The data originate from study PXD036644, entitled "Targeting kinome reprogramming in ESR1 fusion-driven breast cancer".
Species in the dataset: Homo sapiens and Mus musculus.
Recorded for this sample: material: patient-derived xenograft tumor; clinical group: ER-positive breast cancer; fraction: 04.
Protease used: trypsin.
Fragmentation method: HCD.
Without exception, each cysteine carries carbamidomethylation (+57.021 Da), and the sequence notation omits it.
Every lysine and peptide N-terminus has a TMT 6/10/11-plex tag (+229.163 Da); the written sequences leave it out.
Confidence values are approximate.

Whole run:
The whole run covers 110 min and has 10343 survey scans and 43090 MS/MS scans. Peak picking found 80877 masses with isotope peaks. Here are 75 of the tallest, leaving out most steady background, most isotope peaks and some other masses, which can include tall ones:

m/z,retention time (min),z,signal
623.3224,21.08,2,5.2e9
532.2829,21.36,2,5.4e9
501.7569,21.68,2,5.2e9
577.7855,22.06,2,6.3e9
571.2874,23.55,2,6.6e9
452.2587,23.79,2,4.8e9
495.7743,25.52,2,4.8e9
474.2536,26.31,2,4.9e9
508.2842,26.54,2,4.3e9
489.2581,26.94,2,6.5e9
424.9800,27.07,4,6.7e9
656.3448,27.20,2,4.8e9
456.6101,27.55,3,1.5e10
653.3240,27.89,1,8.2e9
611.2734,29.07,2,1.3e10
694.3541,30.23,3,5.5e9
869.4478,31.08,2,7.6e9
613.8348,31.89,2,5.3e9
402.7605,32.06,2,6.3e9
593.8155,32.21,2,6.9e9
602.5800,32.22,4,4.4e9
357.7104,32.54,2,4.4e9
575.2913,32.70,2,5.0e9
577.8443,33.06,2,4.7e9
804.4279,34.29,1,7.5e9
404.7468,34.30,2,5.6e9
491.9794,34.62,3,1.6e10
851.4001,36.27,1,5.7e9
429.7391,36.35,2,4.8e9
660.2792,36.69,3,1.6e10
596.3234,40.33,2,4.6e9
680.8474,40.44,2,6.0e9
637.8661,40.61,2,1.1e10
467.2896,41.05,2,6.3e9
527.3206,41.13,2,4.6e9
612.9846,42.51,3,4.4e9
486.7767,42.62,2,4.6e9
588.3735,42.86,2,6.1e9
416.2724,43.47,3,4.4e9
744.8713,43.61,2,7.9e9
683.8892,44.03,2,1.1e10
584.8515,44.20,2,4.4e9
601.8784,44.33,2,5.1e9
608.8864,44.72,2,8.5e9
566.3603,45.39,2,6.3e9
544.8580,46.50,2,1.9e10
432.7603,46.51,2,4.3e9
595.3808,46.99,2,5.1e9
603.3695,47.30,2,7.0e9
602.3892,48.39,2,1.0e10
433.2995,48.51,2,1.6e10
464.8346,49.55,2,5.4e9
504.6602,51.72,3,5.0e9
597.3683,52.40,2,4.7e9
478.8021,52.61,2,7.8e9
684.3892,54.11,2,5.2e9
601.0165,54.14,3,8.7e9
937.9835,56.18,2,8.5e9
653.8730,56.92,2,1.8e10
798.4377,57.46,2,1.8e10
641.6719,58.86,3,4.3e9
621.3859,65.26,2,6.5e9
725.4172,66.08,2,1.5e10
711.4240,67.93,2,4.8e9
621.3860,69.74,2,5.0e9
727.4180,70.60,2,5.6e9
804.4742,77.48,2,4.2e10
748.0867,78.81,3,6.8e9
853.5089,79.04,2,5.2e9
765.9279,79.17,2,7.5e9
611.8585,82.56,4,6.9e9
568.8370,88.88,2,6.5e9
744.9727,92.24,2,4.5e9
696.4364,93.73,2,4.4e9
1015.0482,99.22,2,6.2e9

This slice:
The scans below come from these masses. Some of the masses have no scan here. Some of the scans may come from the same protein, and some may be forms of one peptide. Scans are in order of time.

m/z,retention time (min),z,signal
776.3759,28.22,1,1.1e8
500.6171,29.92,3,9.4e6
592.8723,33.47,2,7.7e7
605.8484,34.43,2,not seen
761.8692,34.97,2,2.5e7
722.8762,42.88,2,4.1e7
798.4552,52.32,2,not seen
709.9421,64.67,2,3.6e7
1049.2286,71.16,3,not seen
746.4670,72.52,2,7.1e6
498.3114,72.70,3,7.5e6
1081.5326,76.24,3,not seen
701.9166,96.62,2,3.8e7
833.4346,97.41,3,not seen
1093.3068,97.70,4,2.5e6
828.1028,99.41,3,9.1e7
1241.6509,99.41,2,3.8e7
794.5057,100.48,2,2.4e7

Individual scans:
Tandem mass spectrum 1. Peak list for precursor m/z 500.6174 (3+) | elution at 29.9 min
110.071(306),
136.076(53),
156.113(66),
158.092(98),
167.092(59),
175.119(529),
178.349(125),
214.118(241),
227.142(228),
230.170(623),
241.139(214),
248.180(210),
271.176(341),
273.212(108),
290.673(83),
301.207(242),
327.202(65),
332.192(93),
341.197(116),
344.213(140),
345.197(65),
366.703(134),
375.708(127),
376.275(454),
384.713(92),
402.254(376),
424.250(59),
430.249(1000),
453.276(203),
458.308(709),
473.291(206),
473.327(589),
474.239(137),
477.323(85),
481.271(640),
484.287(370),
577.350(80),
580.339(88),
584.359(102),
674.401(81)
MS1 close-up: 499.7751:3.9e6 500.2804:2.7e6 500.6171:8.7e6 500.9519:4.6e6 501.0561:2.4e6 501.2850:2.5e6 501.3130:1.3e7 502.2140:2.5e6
Peptide matches: {"GGHVTSMQPK": 0.99}
From: Histone-lysine N-methyltransferase 2D (KMT2D, O14686, Homo sapiens)
Peak assignments:
110.071(306) = imm(H),
136.076(53) = unknown,
156.113(66) = unknown,
158.092(98) = unknown,
167.092(59) = unknown,
175.119(529) = unknown,
178.349(125) = unknown,
214.118(241) = unknown,
227.142(228) = unknown,
230.170(623) = tag ion,
241.139(214) = b3++,
248.180(210) = unknown,
271.176(341) = unknown,
273.212(108) = unknown,
290.673(83) = b4++,
301.207(242) = unknown,
327.202(65) = unknown,
332.192(93) = b5-H2O++,
341.197(116) = b5++,
344.213(140) = b2+,
345.197(65) = unknown,
366.703(134) = unknown,
375.708(127) = b6-H2O++,
376.275(454) = y1+,
384.713(92) = b6++,
402.254(376) = unknown,
424.250(59) = unknown,
430.249(1000) = unknown,
453.276(203) = a3+,
458.308(709) = unknown,
473.291(206) = unknown,
473.327(589) = y2+,
474.239(137) = unknown,
477.323(85) = unknown,
481.271(640) = b3+,
484.287(370) = unknown,
577.350(80) = unknown,
580.339(88) = b4+,
584.359(102) = y3-NH3+,
674.401(81) = unknown

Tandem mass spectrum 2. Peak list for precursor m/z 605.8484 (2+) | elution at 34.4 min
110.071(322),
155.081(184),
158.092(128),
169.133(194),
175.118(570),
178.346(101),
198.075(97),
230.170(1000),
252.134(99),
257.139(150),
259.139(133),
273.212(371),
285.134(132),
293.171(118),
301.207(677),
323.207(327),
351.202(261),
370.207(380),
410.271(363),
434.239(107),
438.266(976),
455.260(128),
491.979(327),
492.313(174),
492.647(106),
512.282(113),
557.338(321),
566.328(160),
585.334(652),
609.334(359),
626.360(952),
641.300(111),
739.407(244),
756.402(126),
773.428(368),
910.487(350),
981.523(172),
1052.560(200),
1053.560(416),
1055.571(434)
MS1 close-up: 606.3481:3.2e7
Peptide matches: {"AHFPGPVTR": 0.99}
From: Immunity-related GTPase family Q protein (IRGQ, Q8WZA9, Homo sapiens)
Peak assignments:
110.071(322) = imm(H),
155.081(184) = int(PG),
158.092(128) = y1-NH3+,
169.133(194) = unknown,
175.118(570) = y1+,
178.346(101) = unknown,
198.075(97) = unknown,
230.170(1000) = tag ion,
252.134(99) = int(PGP),
257.139(150) = int(HF-CO),
259.139(133) = y2-NH3+,
273.212(371) = a1+,
285.134(132) = int(HF),
293.171(118) = unknown,
301.207(677) = b1+,
323.207(327) = unknown,
351.202(261) = int(PGPV),
370.207(380) = b5++,
410.271(363) = a2+,
434.239(107) = unknown,
438.266(976) = b2+,
455.260(128) = y4-NH3+,
491.979(327) = unknown,
492.313(174) = unknown,
492.647(106) = unknown,
512.282(113) = y5-NH3+,
557.338(321) = a3+,
566.328(160) = unknown,
585.334(652) = b3+,
609.334(359) = y6-NH3+,
626.360(952) = y6+,
641.300(111) = unknown,
739.407(244) = b5+,
756.402(126) = y7-NH3+,
773.428(368) = y7+,
910.487(350) = y8+,
981.523(172) = unknown,
1052.560(200) = unknown,
1053.560(416) = unknown,
1055.571(434) = unknown

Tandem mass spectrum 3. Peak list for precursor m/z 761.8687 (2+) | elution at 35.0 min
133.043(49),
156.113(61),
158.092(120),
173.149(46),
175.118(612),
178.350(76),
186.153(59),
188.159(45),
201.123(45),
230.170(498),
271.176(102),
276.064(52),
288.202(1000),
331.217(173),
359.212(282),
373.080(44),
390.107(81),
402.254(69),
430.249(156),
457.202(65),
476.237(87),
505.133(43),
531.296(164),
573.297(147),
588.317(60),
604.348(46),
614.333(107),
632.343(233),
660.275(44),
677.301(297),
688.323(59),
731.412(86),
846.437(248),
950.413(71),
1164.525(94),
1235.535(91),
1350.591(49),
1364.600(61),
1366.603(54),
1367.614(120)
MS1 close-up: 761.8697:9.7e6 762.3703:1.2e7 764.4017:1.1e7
Peptide matches: {"EATTVDCNDLR": 0.99}
From: Leucine-rich repeat neuronal protein 1 (LRRN1, Q6UXK5, Homo sapiens)
Peak assignments:
133.043(49) = imm(C(cam)),
156.113(61) = unknown,
158.092(120) = y1-NH3+,
173.149(46) = unknown,
175.118(612) = y1+,
178.350(76) = unknown,
186.153(59) = unknown,
188.159(45) = unknown,
201.123(45) = int(TV),
230.170(498) = tag ion,
271.176(102) = y2-NH3+,
276.064(52) = int(DC),
288.202(1000) = y2+,
331.217(173) = a1+,
359.212(282) = b1+,
373.080(44) = unknown,
390.107(81) = int(DCN),
402.254(69) = a2+,
430.249(156) = b2+,
457.202(65) = unknown,
476.237(87) = unknown,
505.133(43) = int(DCND),
531.296(164) = b3+,
573.297(147) = unknown,
588.317(60) = unknown,
604.348(46) = a4+,
614.333(107) = b4-H2O+,
632.343(233) = b4+,
660.275(44) = y5-NH3+,
677.301(297) = y5+,
688.323(59) = unknown,
731.412(86) = b5+,
846.437(248) = b6+,
950.413(71) = unknown,
1164.525(94) = y10+,
1235.535(91) = b9+,
1350.591(49) = unknown,
1364.600(61) = unknown,
1366.603(54) = unknown,
1367.614(120) = unknown

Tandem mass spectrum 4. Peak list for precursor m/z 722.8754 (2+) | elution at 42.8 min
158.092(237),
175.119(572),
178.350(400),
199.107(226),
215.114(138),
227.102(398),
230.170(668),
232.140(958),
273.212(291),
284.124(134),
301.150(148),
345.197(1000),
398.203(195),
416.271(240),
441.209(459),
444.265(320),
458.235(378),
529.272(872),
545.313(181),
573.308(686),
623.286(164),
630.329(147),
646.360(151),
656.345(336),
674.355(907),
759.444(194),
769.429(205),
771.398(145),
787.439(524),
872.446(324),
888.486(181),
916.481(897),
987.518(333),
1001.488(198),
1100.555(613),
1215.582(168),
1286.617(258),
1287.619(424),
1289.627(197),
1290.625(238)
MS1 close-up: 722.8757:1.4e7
Peptide matches: {"DVETLEAPEGR": 0.99}
From: Immunity-related GTPase family Q protein (IRGQ, Q8WZA9, Homo sapiens)
Peak assignments:
158.092(237) = y1-NH3+,
175.119(572) = y1+,
178.350(400) = unknown,
199.107(226) = int(PE-CO),
215.114(138) = y2-NH3+,
227.102(398) = int(PE),
230.170(668) = tag ion,
232.140(958) = y2+,
273.212(291) = unknown,
284.124(134) = int(PEG),
301.150(148) = unknown,
345.197(1000) = b1+,
398.203(195) = unknown,
416.271(240) = a2+,
441.209(459) = y4-NH3+,
444.265(320) = b2+,
458.235(378) = y4+,
529.272(872) = y5+,
545.313(181) = a3+,
573.308(686) = b3+,
623.286(164) = unknown,
630.329(147) = unknown,
646.360(151) = a4+,
656.345(336) = b4-H2O+,
674.355(907) = b4+,
759.444(194) = a5+,
769.429(205) = b5-H2O+,
771.398(145) = y7+,
787.439(524) = b5+,
872.446(324) = y8+,
888.486(181) = a6+,
916.481(897) = b6+,
987.518(333) = b7+,
1001.488(198) = y9+,
1100.555(613) = y10+,
1215.582(168) = unknown,
1286.617(258) = unknown,
1287.619(424) = unknown,
1289.627(197) = unknown,
1290.625(238) = unknown

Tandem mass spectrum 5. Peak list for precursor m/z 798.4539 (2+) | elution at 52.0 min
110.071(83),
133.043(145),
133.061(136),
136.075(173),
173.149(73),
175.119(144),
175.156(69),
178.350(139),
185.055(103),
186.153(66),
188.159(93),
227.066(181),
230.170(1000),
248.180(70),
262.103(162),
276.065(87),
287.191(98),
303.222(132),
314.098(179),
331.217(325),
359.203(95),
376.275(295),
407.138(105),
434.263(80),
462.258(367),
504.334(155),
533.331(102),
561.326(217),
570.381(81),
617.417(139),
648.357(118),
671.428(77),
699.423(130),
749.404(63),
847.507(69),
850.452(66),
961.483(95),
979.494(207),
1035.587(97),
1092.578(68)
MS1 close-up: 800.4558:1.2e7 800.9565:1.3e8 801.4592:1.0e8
Peptide matches: {"TMVSTTELQK": 0.99}
From: Protein mono-ADP-ribosyltransferase PARP4 (PARP4, Q9UKK3, Homo sapiens)
Peak assignments:
110.071(83) = unknown,
133.043(145) = unknown,
133.061(136) = unknown,
136.075(173) = unknown,
173.149(73) = unknown,
175.119(144) = unknown,
175.156(69) = unknown,
178.350(139) = unknown,
185.055(103) = unknown,
186.153(66) = unknown,
188.159(93) = unknown,
227.066(181) = unknown,
230.170(1000) = tag ion,
248.180(70) = unknown,
262.103(162) = unknown,
276.065(87) = unknown,
287.191(98) = unknown,
303.222(132) = a1+,
314.098(179) = unknown,
331.217(325) = b1+,
359.203(95) = unknown,
376.275(295) = y1+,
407.138(105) = unknown,
434.263(80) = a2+,
462.258(367) = b2+,
504.334(155) = y2+,
533.331(102) = a3+,
561.326(217) = b3+,
570.381(81) = unknown,
617.417(139) = y3+,
648.357(118) = b4+,
671.428(77) = unknown,
699.423(130) = unknown,
749.404(63) = b5+,
847.507(69) = y5+,
850.452(66) = b6+,
961.483(95) = b7-H2O+,
979.494(207) = b7+,
1035.587(97) = y7+,
1092.578(68) = b8+

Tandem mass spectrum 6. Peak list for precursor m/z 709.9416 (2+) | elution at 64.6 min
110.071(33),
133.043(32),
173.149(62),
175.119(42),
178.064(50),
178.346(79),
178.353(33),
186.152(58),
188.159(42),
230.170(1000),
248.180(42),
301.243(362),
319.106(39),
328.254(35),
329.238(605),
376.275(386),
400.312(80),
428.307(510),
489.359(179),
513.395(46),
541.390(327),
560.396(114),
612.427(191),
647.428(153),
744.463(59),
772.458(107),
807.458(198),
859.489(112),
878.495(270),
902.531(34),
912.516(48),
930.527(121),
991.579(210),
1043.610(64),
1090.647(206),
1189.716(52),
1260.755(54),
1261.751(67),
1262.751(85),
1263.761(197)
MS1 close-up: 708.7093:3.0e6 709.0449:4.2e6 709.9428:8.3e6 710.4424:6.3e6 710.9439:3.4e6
Peptide matches: {"VVLACSALK": 0.99}
From: Probable gluconokinase (IDNK, Q5T6J7, Homo sapiens)
Peak assignments:
110.071(33) = unknown,
133.043(32) = imm(C(cam)),
173.149(62) = unknown,
175.119(42) = unknown,
178.064(50) = unknown,
178.346(79) = unknown,
178.353(33) = unknown,
186.152(58) = unknown,
188.159(42) = unknown,
230.170(1000) = tag ion,
248.180(42) = unknown,
301.243(362) = a1+,
319.106(39) = int(ACS),
328.254(35) = unknown,
329.238(605) = b1+,
376.275(386) = y1+,
400.312(80) = a2+,
428.307(510) = b2+,
489.359(179) = y2+,
513.395(46) = a3+,
541.390(327) = b3+,
560.396(114) = y3+,
612.427(191) = b4+,
647.428(153) = y4+,
744.463(59) = a5+,
772.458(107) = b5+,
807.458(198) = y5+,
859.489(112) = b6+,
878.495(270) = y6+,
902.531(34) = a7+,
912.516(48) = b7-H2O+,
930.527(121) = b7+,
991.579(210) = y7+,
1043.610(64) = b8+,
1090.647(206) = y8+,
1189.716(52) = unknown,
1260.755(54) = unknown,
1261.751(67) = unknown,
1262.751(85) = unknown,
1263.761(197) = unknown

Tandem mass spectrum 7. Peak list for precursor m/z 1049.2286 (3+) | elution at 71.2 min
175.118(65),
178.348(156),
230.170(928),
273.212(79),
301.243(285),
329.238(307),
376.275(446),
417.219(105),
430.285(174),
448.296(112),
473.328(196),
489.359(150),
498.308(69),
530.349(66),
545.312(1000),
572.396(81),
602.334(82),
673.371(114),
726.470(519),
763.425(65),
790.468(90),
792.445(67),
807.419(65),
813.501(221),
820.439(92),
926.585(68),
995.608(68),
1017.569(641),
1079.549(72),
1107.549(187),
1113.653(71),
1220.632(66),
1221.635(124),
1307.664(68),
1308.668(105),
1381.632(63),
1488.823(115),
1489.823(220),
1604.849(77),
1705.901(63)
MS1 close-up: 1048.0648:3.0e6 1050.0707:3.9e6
Peptide matches: not identified

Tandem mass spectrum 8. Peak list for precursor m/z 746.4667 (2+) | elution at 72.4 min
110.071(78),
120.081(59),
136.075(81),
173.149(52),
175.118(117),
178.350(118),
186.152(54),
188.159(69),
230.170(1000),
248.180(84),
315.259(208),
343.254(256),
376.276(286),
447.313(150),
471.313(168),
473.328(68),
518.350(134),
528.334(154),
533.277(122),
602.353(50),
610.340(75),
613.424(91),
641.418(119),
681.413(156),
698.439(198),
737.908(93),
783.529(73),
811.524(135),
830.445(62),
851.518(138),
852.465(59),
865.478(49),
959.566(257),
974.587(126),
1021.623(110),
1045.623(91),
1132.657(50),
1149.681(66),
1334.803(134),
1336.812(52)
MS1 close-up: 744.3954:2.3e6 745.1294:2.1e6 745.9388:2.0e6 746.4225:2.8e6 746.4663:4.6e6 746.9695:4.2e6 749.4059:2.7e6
Peptide matches: {"IQGLGLYAAK": 0.99}
From: Histone-lysine N-methyltransferase 2D (KMT2D, O14686, Homo sapiens)
Peak assignments:
110.071(78) = unknown,
120.081(59) = unknown,
136.075(81) = imm(Y),
173.149(52) = unknown,
175.118(117) = unknown,
178.350(118) = unknown,
186.152(54) = unknown,
188.159(69) = unknown,
230.170(1000) = tag ion,
248.180(84) = unknown,
315.259(208) = a1+,
343.254(256) = b1+,
376.276(286) = y1+,
447.313(150) = y2+,
471.313(168) = b2+,
473.328(68) = unknown,
518.350(134) = y3+,
528.334(154) = b3+,
533.277(122) = unknown,
602.353(50) = unknown,
610.340(75) = unknown,
613.424(91) = a4+,
641.418(119) = b4+,
681.413(156) = y4+,
698.439(198) = b5+,
737.908(93) = unknown,
783.529(73) = a6+,
811.524(135) = b6+,
830.445(62) = unknown,
851.518(138) = y6+,
852.465(59) = unknown,
865.478(49) = unknown,
959.566(257) = unknown,
974.587(126) = b7+,
1021.623(110) = y8+,
1045.623(91) = b8+,
1132.657(50) = y9-NH3+,
1149.681(66) = y9+,
1334.803(134) = unknown,
1336.812(52) = unknown

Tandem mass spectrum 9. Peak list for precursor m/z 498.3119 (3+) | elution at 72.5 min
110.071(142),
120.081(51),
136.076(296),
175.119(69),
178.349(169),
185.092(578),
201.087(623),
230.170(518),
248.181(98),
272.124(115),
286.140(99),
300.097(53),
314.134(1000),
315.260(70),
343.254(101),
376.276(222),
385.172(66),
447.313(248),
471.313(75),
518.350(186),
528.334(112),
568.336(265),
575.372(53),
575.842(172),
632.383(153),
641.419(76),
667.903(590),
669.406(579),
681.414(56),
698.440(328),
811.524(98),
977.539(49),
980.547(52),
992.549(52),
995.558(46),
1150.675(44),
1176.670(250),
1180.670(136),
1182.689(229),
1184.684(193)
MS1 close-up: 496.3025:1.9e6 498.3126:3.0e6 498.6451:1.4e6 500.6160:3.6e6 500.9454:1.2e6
Peptide matches: {"IQGLGLYAAK picked at isotope +1": 0.90}
From: Histone-lysine N-methyltransferase 2D (KMT2D, O14686, Homo sapiens)
Peak assignments:
110.071(142) = unknown,
120.081(51) = unknown,
136.076(296) = imm(Y),
175.119(69) = unknown,
178.349(169) = unknown,
185.092(578) = unknown,
201.087(623) = unknown,
230.170(518) = tag ion,
248.181(98) = unknown,
272.124(115) = unknown,
286.140(99) = unknown,
300.097(53) = unknown,
314.134(1000) = unknown,
315.260(70) = a1+,
343.254(101) = b1+,
376.276(222) = y1+,
385.172(66) = unknown,
447.313(248) = y2+,
471.313(75) = b2+,
518.350(186) = y3+,
528.334(112) = b3+,
568.336(265) = unknown,
575.372(53) = unknown,
575.842(172) = unknown,
632.383(153) = unknown,
641.419(76) = b4+,
667.903(590) = unknown,
669.406(579) = unknown,
681.414(56) = y4+,
698.440(328) = b5+,
811.524(98) = b6+,
977.539(49) = unknown,
980.547(52) = unknown,
992.549(52) = unknown,
995.558(46) = unknown,
1150.675(44) = unknown,
1176.670(250) = unknown,
1180.670(136) = unknown,
1182.689(229) = unknown,
1184.684(193) = unknown

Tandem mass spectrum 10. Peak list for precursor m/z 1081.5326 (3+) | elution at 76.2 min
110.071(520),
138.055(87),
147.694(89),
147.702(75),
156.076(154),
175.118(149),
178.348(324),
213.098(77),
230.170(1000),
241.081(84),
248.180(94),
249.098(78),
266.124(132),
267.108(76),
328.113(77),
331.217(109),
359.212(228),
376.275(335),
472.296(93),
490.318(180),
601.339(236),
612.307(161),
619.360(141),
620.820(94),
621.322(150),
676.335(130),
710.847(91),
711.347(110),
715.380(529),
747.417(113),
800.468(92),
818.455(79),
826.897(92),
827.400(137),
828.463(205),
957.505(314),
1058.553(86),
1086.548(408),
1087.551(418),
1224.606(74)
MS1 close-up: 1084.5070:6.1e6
Peptide matches: unassigned

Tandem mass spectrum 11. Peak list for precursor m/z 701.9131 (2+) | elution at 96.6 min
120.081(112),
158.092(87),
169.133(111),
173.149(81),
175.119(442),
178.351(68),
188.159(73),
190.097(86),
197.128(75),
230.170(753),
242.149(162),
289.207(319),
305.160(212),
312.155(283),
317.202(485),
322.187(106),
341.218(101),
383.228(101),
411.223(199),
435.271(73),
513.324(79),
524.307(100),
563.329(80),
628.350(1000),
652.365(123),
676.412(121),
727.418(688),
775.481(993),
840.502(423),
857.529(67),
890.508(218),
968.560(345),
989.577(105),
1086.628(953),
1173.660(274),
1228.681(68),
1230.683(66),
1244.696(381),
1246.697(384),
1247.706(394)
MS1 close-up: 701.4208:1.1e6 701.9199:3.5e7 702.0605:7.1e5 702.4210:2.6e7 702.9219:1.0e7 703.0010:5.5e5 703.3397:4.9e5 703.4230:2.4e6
Peptide matches: {"SPVDVLQIFR": 0.99}
From: Protein mono-ADP-ribosyltransferase PARP4 (PARP4, Q9UKK3, Homo sapiens)
Peak assignments:
120.081(112) = imm(F),
158.092(87) = y1-NH3+,
169.133(111) = int(PV-CO),
173.149(81) = unknown,
175.119(442) = y1+,
178.351(68) = unknown,
188.159(73) = unknown,
190.097(86) = unknown,
197.128(75) = int(PV),
230.170(753) = tag ion,
242.149(162) = int(LQ),
289.207(319) = a1+,
305.160(212) = y2-NH3+,
312.155(283) = int(PVD),
317.202(485) = b1+,
322.187(106) = y2+,
341.218(101) = int(VLQ),
383.228(101) = unknown,
411.223(199) = int(PVDV),
435.271(73) = y3+,
513.324(79) = b3+,
524.307(100) = int(PVDVL),
563.329(80) = y4+,
628.350(1000) = b4+,
652.365(123) = int(PVDVLQ),
676.412(121) = y5+,
727.418(688) = b5+,
775.481(993) = y6+,
840.502(423) = b6+,
857.529(67) = unknown,
890.508(218) = y7+,
968.560(345) = b7+,
989.577(105) = y8+,
1086.628(953) = y9+,
1173.660(274) = unknown,
1228.681(68) = unknown,
1230.683(66) = unknown,
1244.696(381) = unknown,
1246.697(384) = unknown,
1247.706(394) = unknown

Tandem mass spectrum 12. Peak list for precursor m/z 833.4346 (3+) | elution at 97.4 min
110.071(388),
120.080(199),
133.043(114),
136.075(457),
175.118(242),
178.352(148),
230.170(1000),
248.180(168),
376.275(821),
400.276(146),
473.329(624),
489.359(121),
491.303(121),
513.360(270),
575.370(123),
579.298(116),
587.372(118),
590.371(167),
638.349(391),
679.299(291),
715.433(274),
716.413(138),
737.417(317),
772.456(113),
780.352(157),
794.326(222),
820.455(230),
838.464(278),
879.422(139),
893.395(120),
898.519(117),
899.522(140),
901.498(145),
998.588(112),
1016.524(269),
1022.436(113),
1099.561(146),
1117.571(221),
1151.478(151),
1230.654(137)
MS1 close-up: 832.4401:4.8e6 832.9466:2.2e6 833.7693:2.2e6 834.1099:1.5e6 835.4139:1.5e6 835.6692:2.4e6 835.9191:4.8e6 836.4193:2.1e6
Peptide matches: {"GIIW[Oxidation]GEDTLM[Oxidation]EYLENPK": 0.90}
From: Cytochrome c (CYCS, P99999, Homo sapiens)
Peak assignments:
110.071(388) = unknown,
120.080(199) = unknown,
133.043(114) = unknown,
136.075(457) = imm(Y),
175.118(242) = unknown,
178.352(148) = unknown,
230.170(1000) = tag ion,
248.180(168) = unknown,
376.275(821) = y1+,
400.276(146) = b2+,
473.329(624) = y2+,
489.359(121) = unknown,
491.303(121) = unknown,
513.360(270) = b3+,
575.370(123) = unknown,
579.298(116) = unknown,
587.372(118) = y3+,
590.371(167) = unknown,
638.349(391) = unknown,
679.299(291) = unknown,
715.433(274) = b4+,
716.413(138) = y4+,
737.417(317) = unknown,
772.456(113) = b5+,
780.352(157) = unknown,
794.326(222) = unknown,
820.455(230) = unknown,
838.464(278) = unknown,
879.422(139) = unknown,
893.395(120) = unknown,
898.519(117) = unknown,
899.522(140) = unknown,
901.498(145) = b6+,
998.588(112) = unknown,
1016.524(269) = b7+,
1022.436(113) = unknown,
1099.561(146) = b8-H2O+,
1117.571(221) = b8+,
1151.478(151) = unknown,
1230.654(137) = b9+

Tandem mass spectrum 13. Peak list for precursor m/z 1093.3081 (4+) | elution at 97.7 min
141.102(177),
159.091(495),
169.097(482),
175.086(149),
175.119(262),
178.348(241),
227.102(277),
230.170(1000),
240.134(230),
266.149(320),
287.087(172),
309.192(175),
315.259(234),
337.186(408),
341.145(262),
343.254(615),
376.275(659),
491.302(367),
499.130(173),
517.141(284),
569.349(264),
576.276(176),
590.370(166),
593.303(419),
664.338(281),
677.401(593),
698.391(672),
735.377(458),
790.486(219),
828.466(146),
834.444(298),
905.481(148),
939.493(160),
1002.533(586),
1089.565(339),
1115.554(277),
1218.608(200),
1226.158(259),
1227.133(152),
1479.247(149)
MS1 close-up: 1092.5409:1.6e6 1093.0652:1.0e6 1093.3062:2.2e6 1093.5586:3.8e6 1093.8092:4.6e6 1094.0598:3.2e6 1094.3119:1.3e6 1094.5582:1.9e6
Peptide matches: {"REGHFM[Oxidation]PPELLQSQFETLEPPAAPEN[Deamidated]FIQISVDK": 0.20, "REGHFM[Oxidation]PPELLQSQFETLEPPAAPENFIQ[Deamidated]ISVDK": 0.05, "REGHFM[Oxidation]PPELLQSQFETLEPPAAPENFIQISVDK picked at isotope +1": 0.05, "R[Deamidated]EGHFM[Oxidation]PPELLQSQFETLEPPAAPENFIQISVDK": 0.05}
From: Probable gluconokinase (IDNK, Q5T6J7, Homo sapiens), if the peptide is right
Peak assignments, taking the likeliest candidate:
141.102(177) = unknown,
159.091(495) = unknown,
169.097(482) = unknown,
175.086(149) = unknown,
175.119(262) = unknown,
178.348(241) = unknown,
227.102(277) = unknown,
230.170(1000) = tag ion,
240.134(230) = unknown,
266.149(320) = unknown,
287.087(172) = unknown,
309.192(175) = unknown,
315.259(234) = unknown,
337.186(408) = unknown,
341.145(262) = unknown,
343.254(615) = unknown,
376.275(659) = y1+,
491.302(367) = y2+,
499.130(173) = unknown,
517.141(284) = unknown,
569.349(264) = unknown,
576.276(176) = unknown,
590.370(166) = y3+,
593.303(419) = unknown,
664.338(281) = unknown,
677.401(593) = y4+,
698.391(672) = unknown,
735.377(458) = unknown,
790.486(219) = y5+,
828.466(146) = unknown,
834.444(298) = unknown,
905.481(148) = unknown,
939.493(160) = b6-CH4SO+,
1002.533(586) = unknown,
1089.565(339) = unknown,
1115.554(277) = unknown,
1218.608(200) = unknown,
1226.158(259) = unknown,
1227.133(152) = unknown,
1479.247(149) = unknown

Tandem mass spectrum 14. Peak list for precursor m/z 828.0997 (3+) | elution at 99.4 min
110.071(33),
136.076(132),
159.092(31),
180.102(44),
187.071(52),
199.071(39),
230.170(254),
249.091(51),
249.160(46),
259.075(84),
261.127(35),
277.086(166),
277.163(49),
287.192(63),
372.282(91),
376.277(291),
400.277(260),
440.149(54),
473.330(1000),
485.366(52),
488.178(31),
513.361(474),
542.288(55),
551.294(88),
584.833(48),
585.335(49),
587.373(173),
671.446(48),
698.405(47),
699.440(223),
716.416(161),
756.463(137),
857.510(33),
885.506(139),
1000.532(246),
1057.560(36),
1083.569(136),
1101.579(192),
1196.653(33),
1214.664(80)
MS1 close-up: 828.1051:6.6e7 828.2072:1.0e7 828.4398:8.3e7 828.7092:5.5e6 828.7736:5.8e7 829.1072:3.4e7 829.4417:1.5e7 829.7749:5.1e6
Compared with scan 12, this peptide measures about 16.00 Da lighter. Shared peaks include that scan's b2+, b3+, y1+, y2+, y3+ and y4+. Moved by the same mass: that scan's b4+ to 699.440, b5+ to 756.463, b6+ to 885.506, b7+ to 1000.532, b8+ to 1101.579.
Peptide matches: {"GIIWGEDTLM[Oxidation]EYLENPK": 0.99}
From: Cytochrome c (CYCS, P99999, Homo sapiens)
Peak assignments:
110.071(33) = unknown,
136.076(132) = imm(Y),
159.092(31) = imm(W),
180.102(44) = unknown,
187.071(52) = int(GE),
199.071(39) = unknown,
230.170(254) = tag ion,
249.091(51) = int(M[Oxidation]E-CO),
249.160(46) = unknown,
259.075(84) = int(M[Oxidation]E-H2O),
261.127(35) = int(LM[Oxidation]),
277.086(166) = int(M[Oxidation]E),
277.163(49) = unknown,
287.192(63) = b1+,
372.282(91) = a2+,
376.277(291) = y1+,
400.277(260) = b2+,
440.149(54) = int(M[Oxidation]EY),
473.330(1000) = y2+,
485.366(52) = a3+,
488.178(31) = int(WGED),
513.361(474) = b3+,
542.288(55) = unknown,
551.294(88) = unknown,
584.833(48) = unknown,
585.335(49) = unknown,
587.373(173) = y3+,
671.446(48) = a4+,
698.405(47) = y4-H2O+,
699.440(223) = b4+,
716.416(161) = y4+,
756.463(137) = b5+,
857.510(33) = a6+,
885.506(139) = b6+,
1000.532(246) = b7+,
1057.560(36) = unknown,
1083.569(136) = b8-H2O+,
1101.579(192) = b8+,
1196.653(33) = b9-H2O+,
1214.664(80) = b9+

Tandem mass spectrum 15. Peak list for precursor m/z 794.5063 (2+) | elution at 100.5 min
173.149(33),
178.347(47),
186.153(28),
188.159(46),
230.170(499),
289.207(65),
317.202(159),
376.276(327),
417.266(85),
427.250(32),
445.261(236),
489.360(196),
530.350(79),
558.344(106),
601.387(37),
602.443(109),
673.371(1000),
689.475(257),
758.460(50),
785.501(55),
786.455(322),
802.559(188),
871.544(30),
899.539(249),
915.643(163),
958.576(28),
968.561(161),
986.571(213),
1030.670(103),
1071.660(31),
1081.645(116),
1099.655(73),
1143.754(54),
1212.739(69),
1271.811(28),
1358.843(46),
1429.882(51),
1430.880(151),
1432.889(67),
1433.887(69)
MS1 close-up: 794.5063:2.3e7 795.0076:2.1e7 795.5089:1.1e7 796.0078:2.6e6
Peptide matches: {"SQLDILSLLK": 0.99}
From: Histone-lysine N-methyltransferase 2D (KMT2D, O14686, Homo sapiens)
Peak assignments:
173.149(33) = unknown,
178.347(47) = unknown,
186.153(28) = unknown,
188.159(46) = unknown,
230.170(499) = tag ion,
289.207(65) = a1+,
317.202(159) = b1+,
376.276(327) = y1+,
417.266(85) = a2+,
427.250(32) = b2-H2O+,
445.261(236) = b2+,
489.360(196) = y2+,
530.350(79) = a3+,
558.344(106) = b3+,
601.387(37) = unknown,
602.443(109) = y3+,
673.371(1000) = b4+,
689.475(257) = y4+,
758.460(50) = a5+,
785.501(55) = precursor-H2O++,
786.455(322) = b5+,
802.559(188) = y5+,
871.544(30) = a6+,
899.539(249) = b6+,
915.643(163) = y6+,
958.576(28) = a7+,
968.561(161) = b7-H2O+,
986.571(213) = b7+,
1030.670(103) = y7+,
1071.660(31) = a8+,
1081.645(116) = b8-H2O+,
1099.655(73) = b8+,
1143.754(54) = y8+,
1212.739(69) = b9+,
1271.811(28) = y9+,
1358.843(46) = unknown,
1429.882(51) = unknown,
1430.880(151) = unknown,
1432.889(67) = unknown,
1433.887(69) = unknown

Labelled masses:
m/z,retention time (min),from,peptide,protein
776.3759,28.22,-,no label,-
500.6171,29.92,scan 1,GGHVTSMQPK,KMT2D
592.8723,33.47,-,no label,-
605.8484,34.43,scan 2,AHFPGPVTR,IRGQ
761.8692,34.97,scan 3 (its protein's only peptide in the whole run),EATTVDCNDLR,LRRN1 (rests on one peptide)
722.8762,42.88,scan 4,DVETLEAPEGR,IRGQ
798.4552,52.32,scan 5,TMVSTTELQK,PARP4
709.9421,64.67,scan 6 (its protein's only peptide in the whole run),VVLACSALK,IDNK (rests on one peptide)
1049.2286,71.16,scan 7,no label,-
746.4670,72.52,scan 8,IQGLGLYAAK,KMT2D
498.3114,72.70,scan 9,IQGLGLYAAK picked at isotope +1,KMT2D
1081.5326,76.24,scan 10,no label,-
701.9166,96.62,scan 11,SPVDVLQIFR,PARP4
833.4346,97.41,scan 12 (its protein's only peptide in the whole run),GIIW[Oxidation]GEDTLM[Oxidation]EYLENPK,CYCS (rests on one peptide)
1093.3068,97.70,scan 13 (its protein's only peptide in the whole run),REGHFM[Oxidation]PPELLQSQFETLEPPAAPEN[Deamidated]FIQISVDK (only a guess),"IDNK, if the peptide is right (rests on one peptide)"
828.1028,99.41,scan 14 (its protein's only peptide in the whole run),GIIWGEDTLM[Oxidation]EYLENPK,CYCS (rests on one peptide)
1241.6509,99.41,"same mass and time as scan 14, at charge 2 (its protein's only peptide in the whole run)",GIIWGEDTLM[Oxidation]EYLENPK,CYCS (rests on one peptide)
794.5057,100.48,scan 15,SQLDILSLLK,KMT2D

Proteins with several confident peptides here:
- Scans 1, 8, 9 and 15: 3 peptides of Histone-lysine N-methyltransferase 2D (KMT2D, O14686, Homo sapiens). These scans cover residues 398-407, 4871-4880 and 5406-5415 of its 5537 residues.
- Scans 2 and 4: 2 peptides of Immunity-related GTPase family Q protein (IRGQ, Q8WZA9, Homo sapiens). These scans cover residues 31-41 and 545-553 of its 623 residues.
- Scans 5 and 11: 2 peptides of Protein mono-ADP-ribosyltransferase PARP4 (PARP4, Q9UKK3, Homo sapiens). These scans cover residues 407-416 and 1109-1118 of its 1724 residues.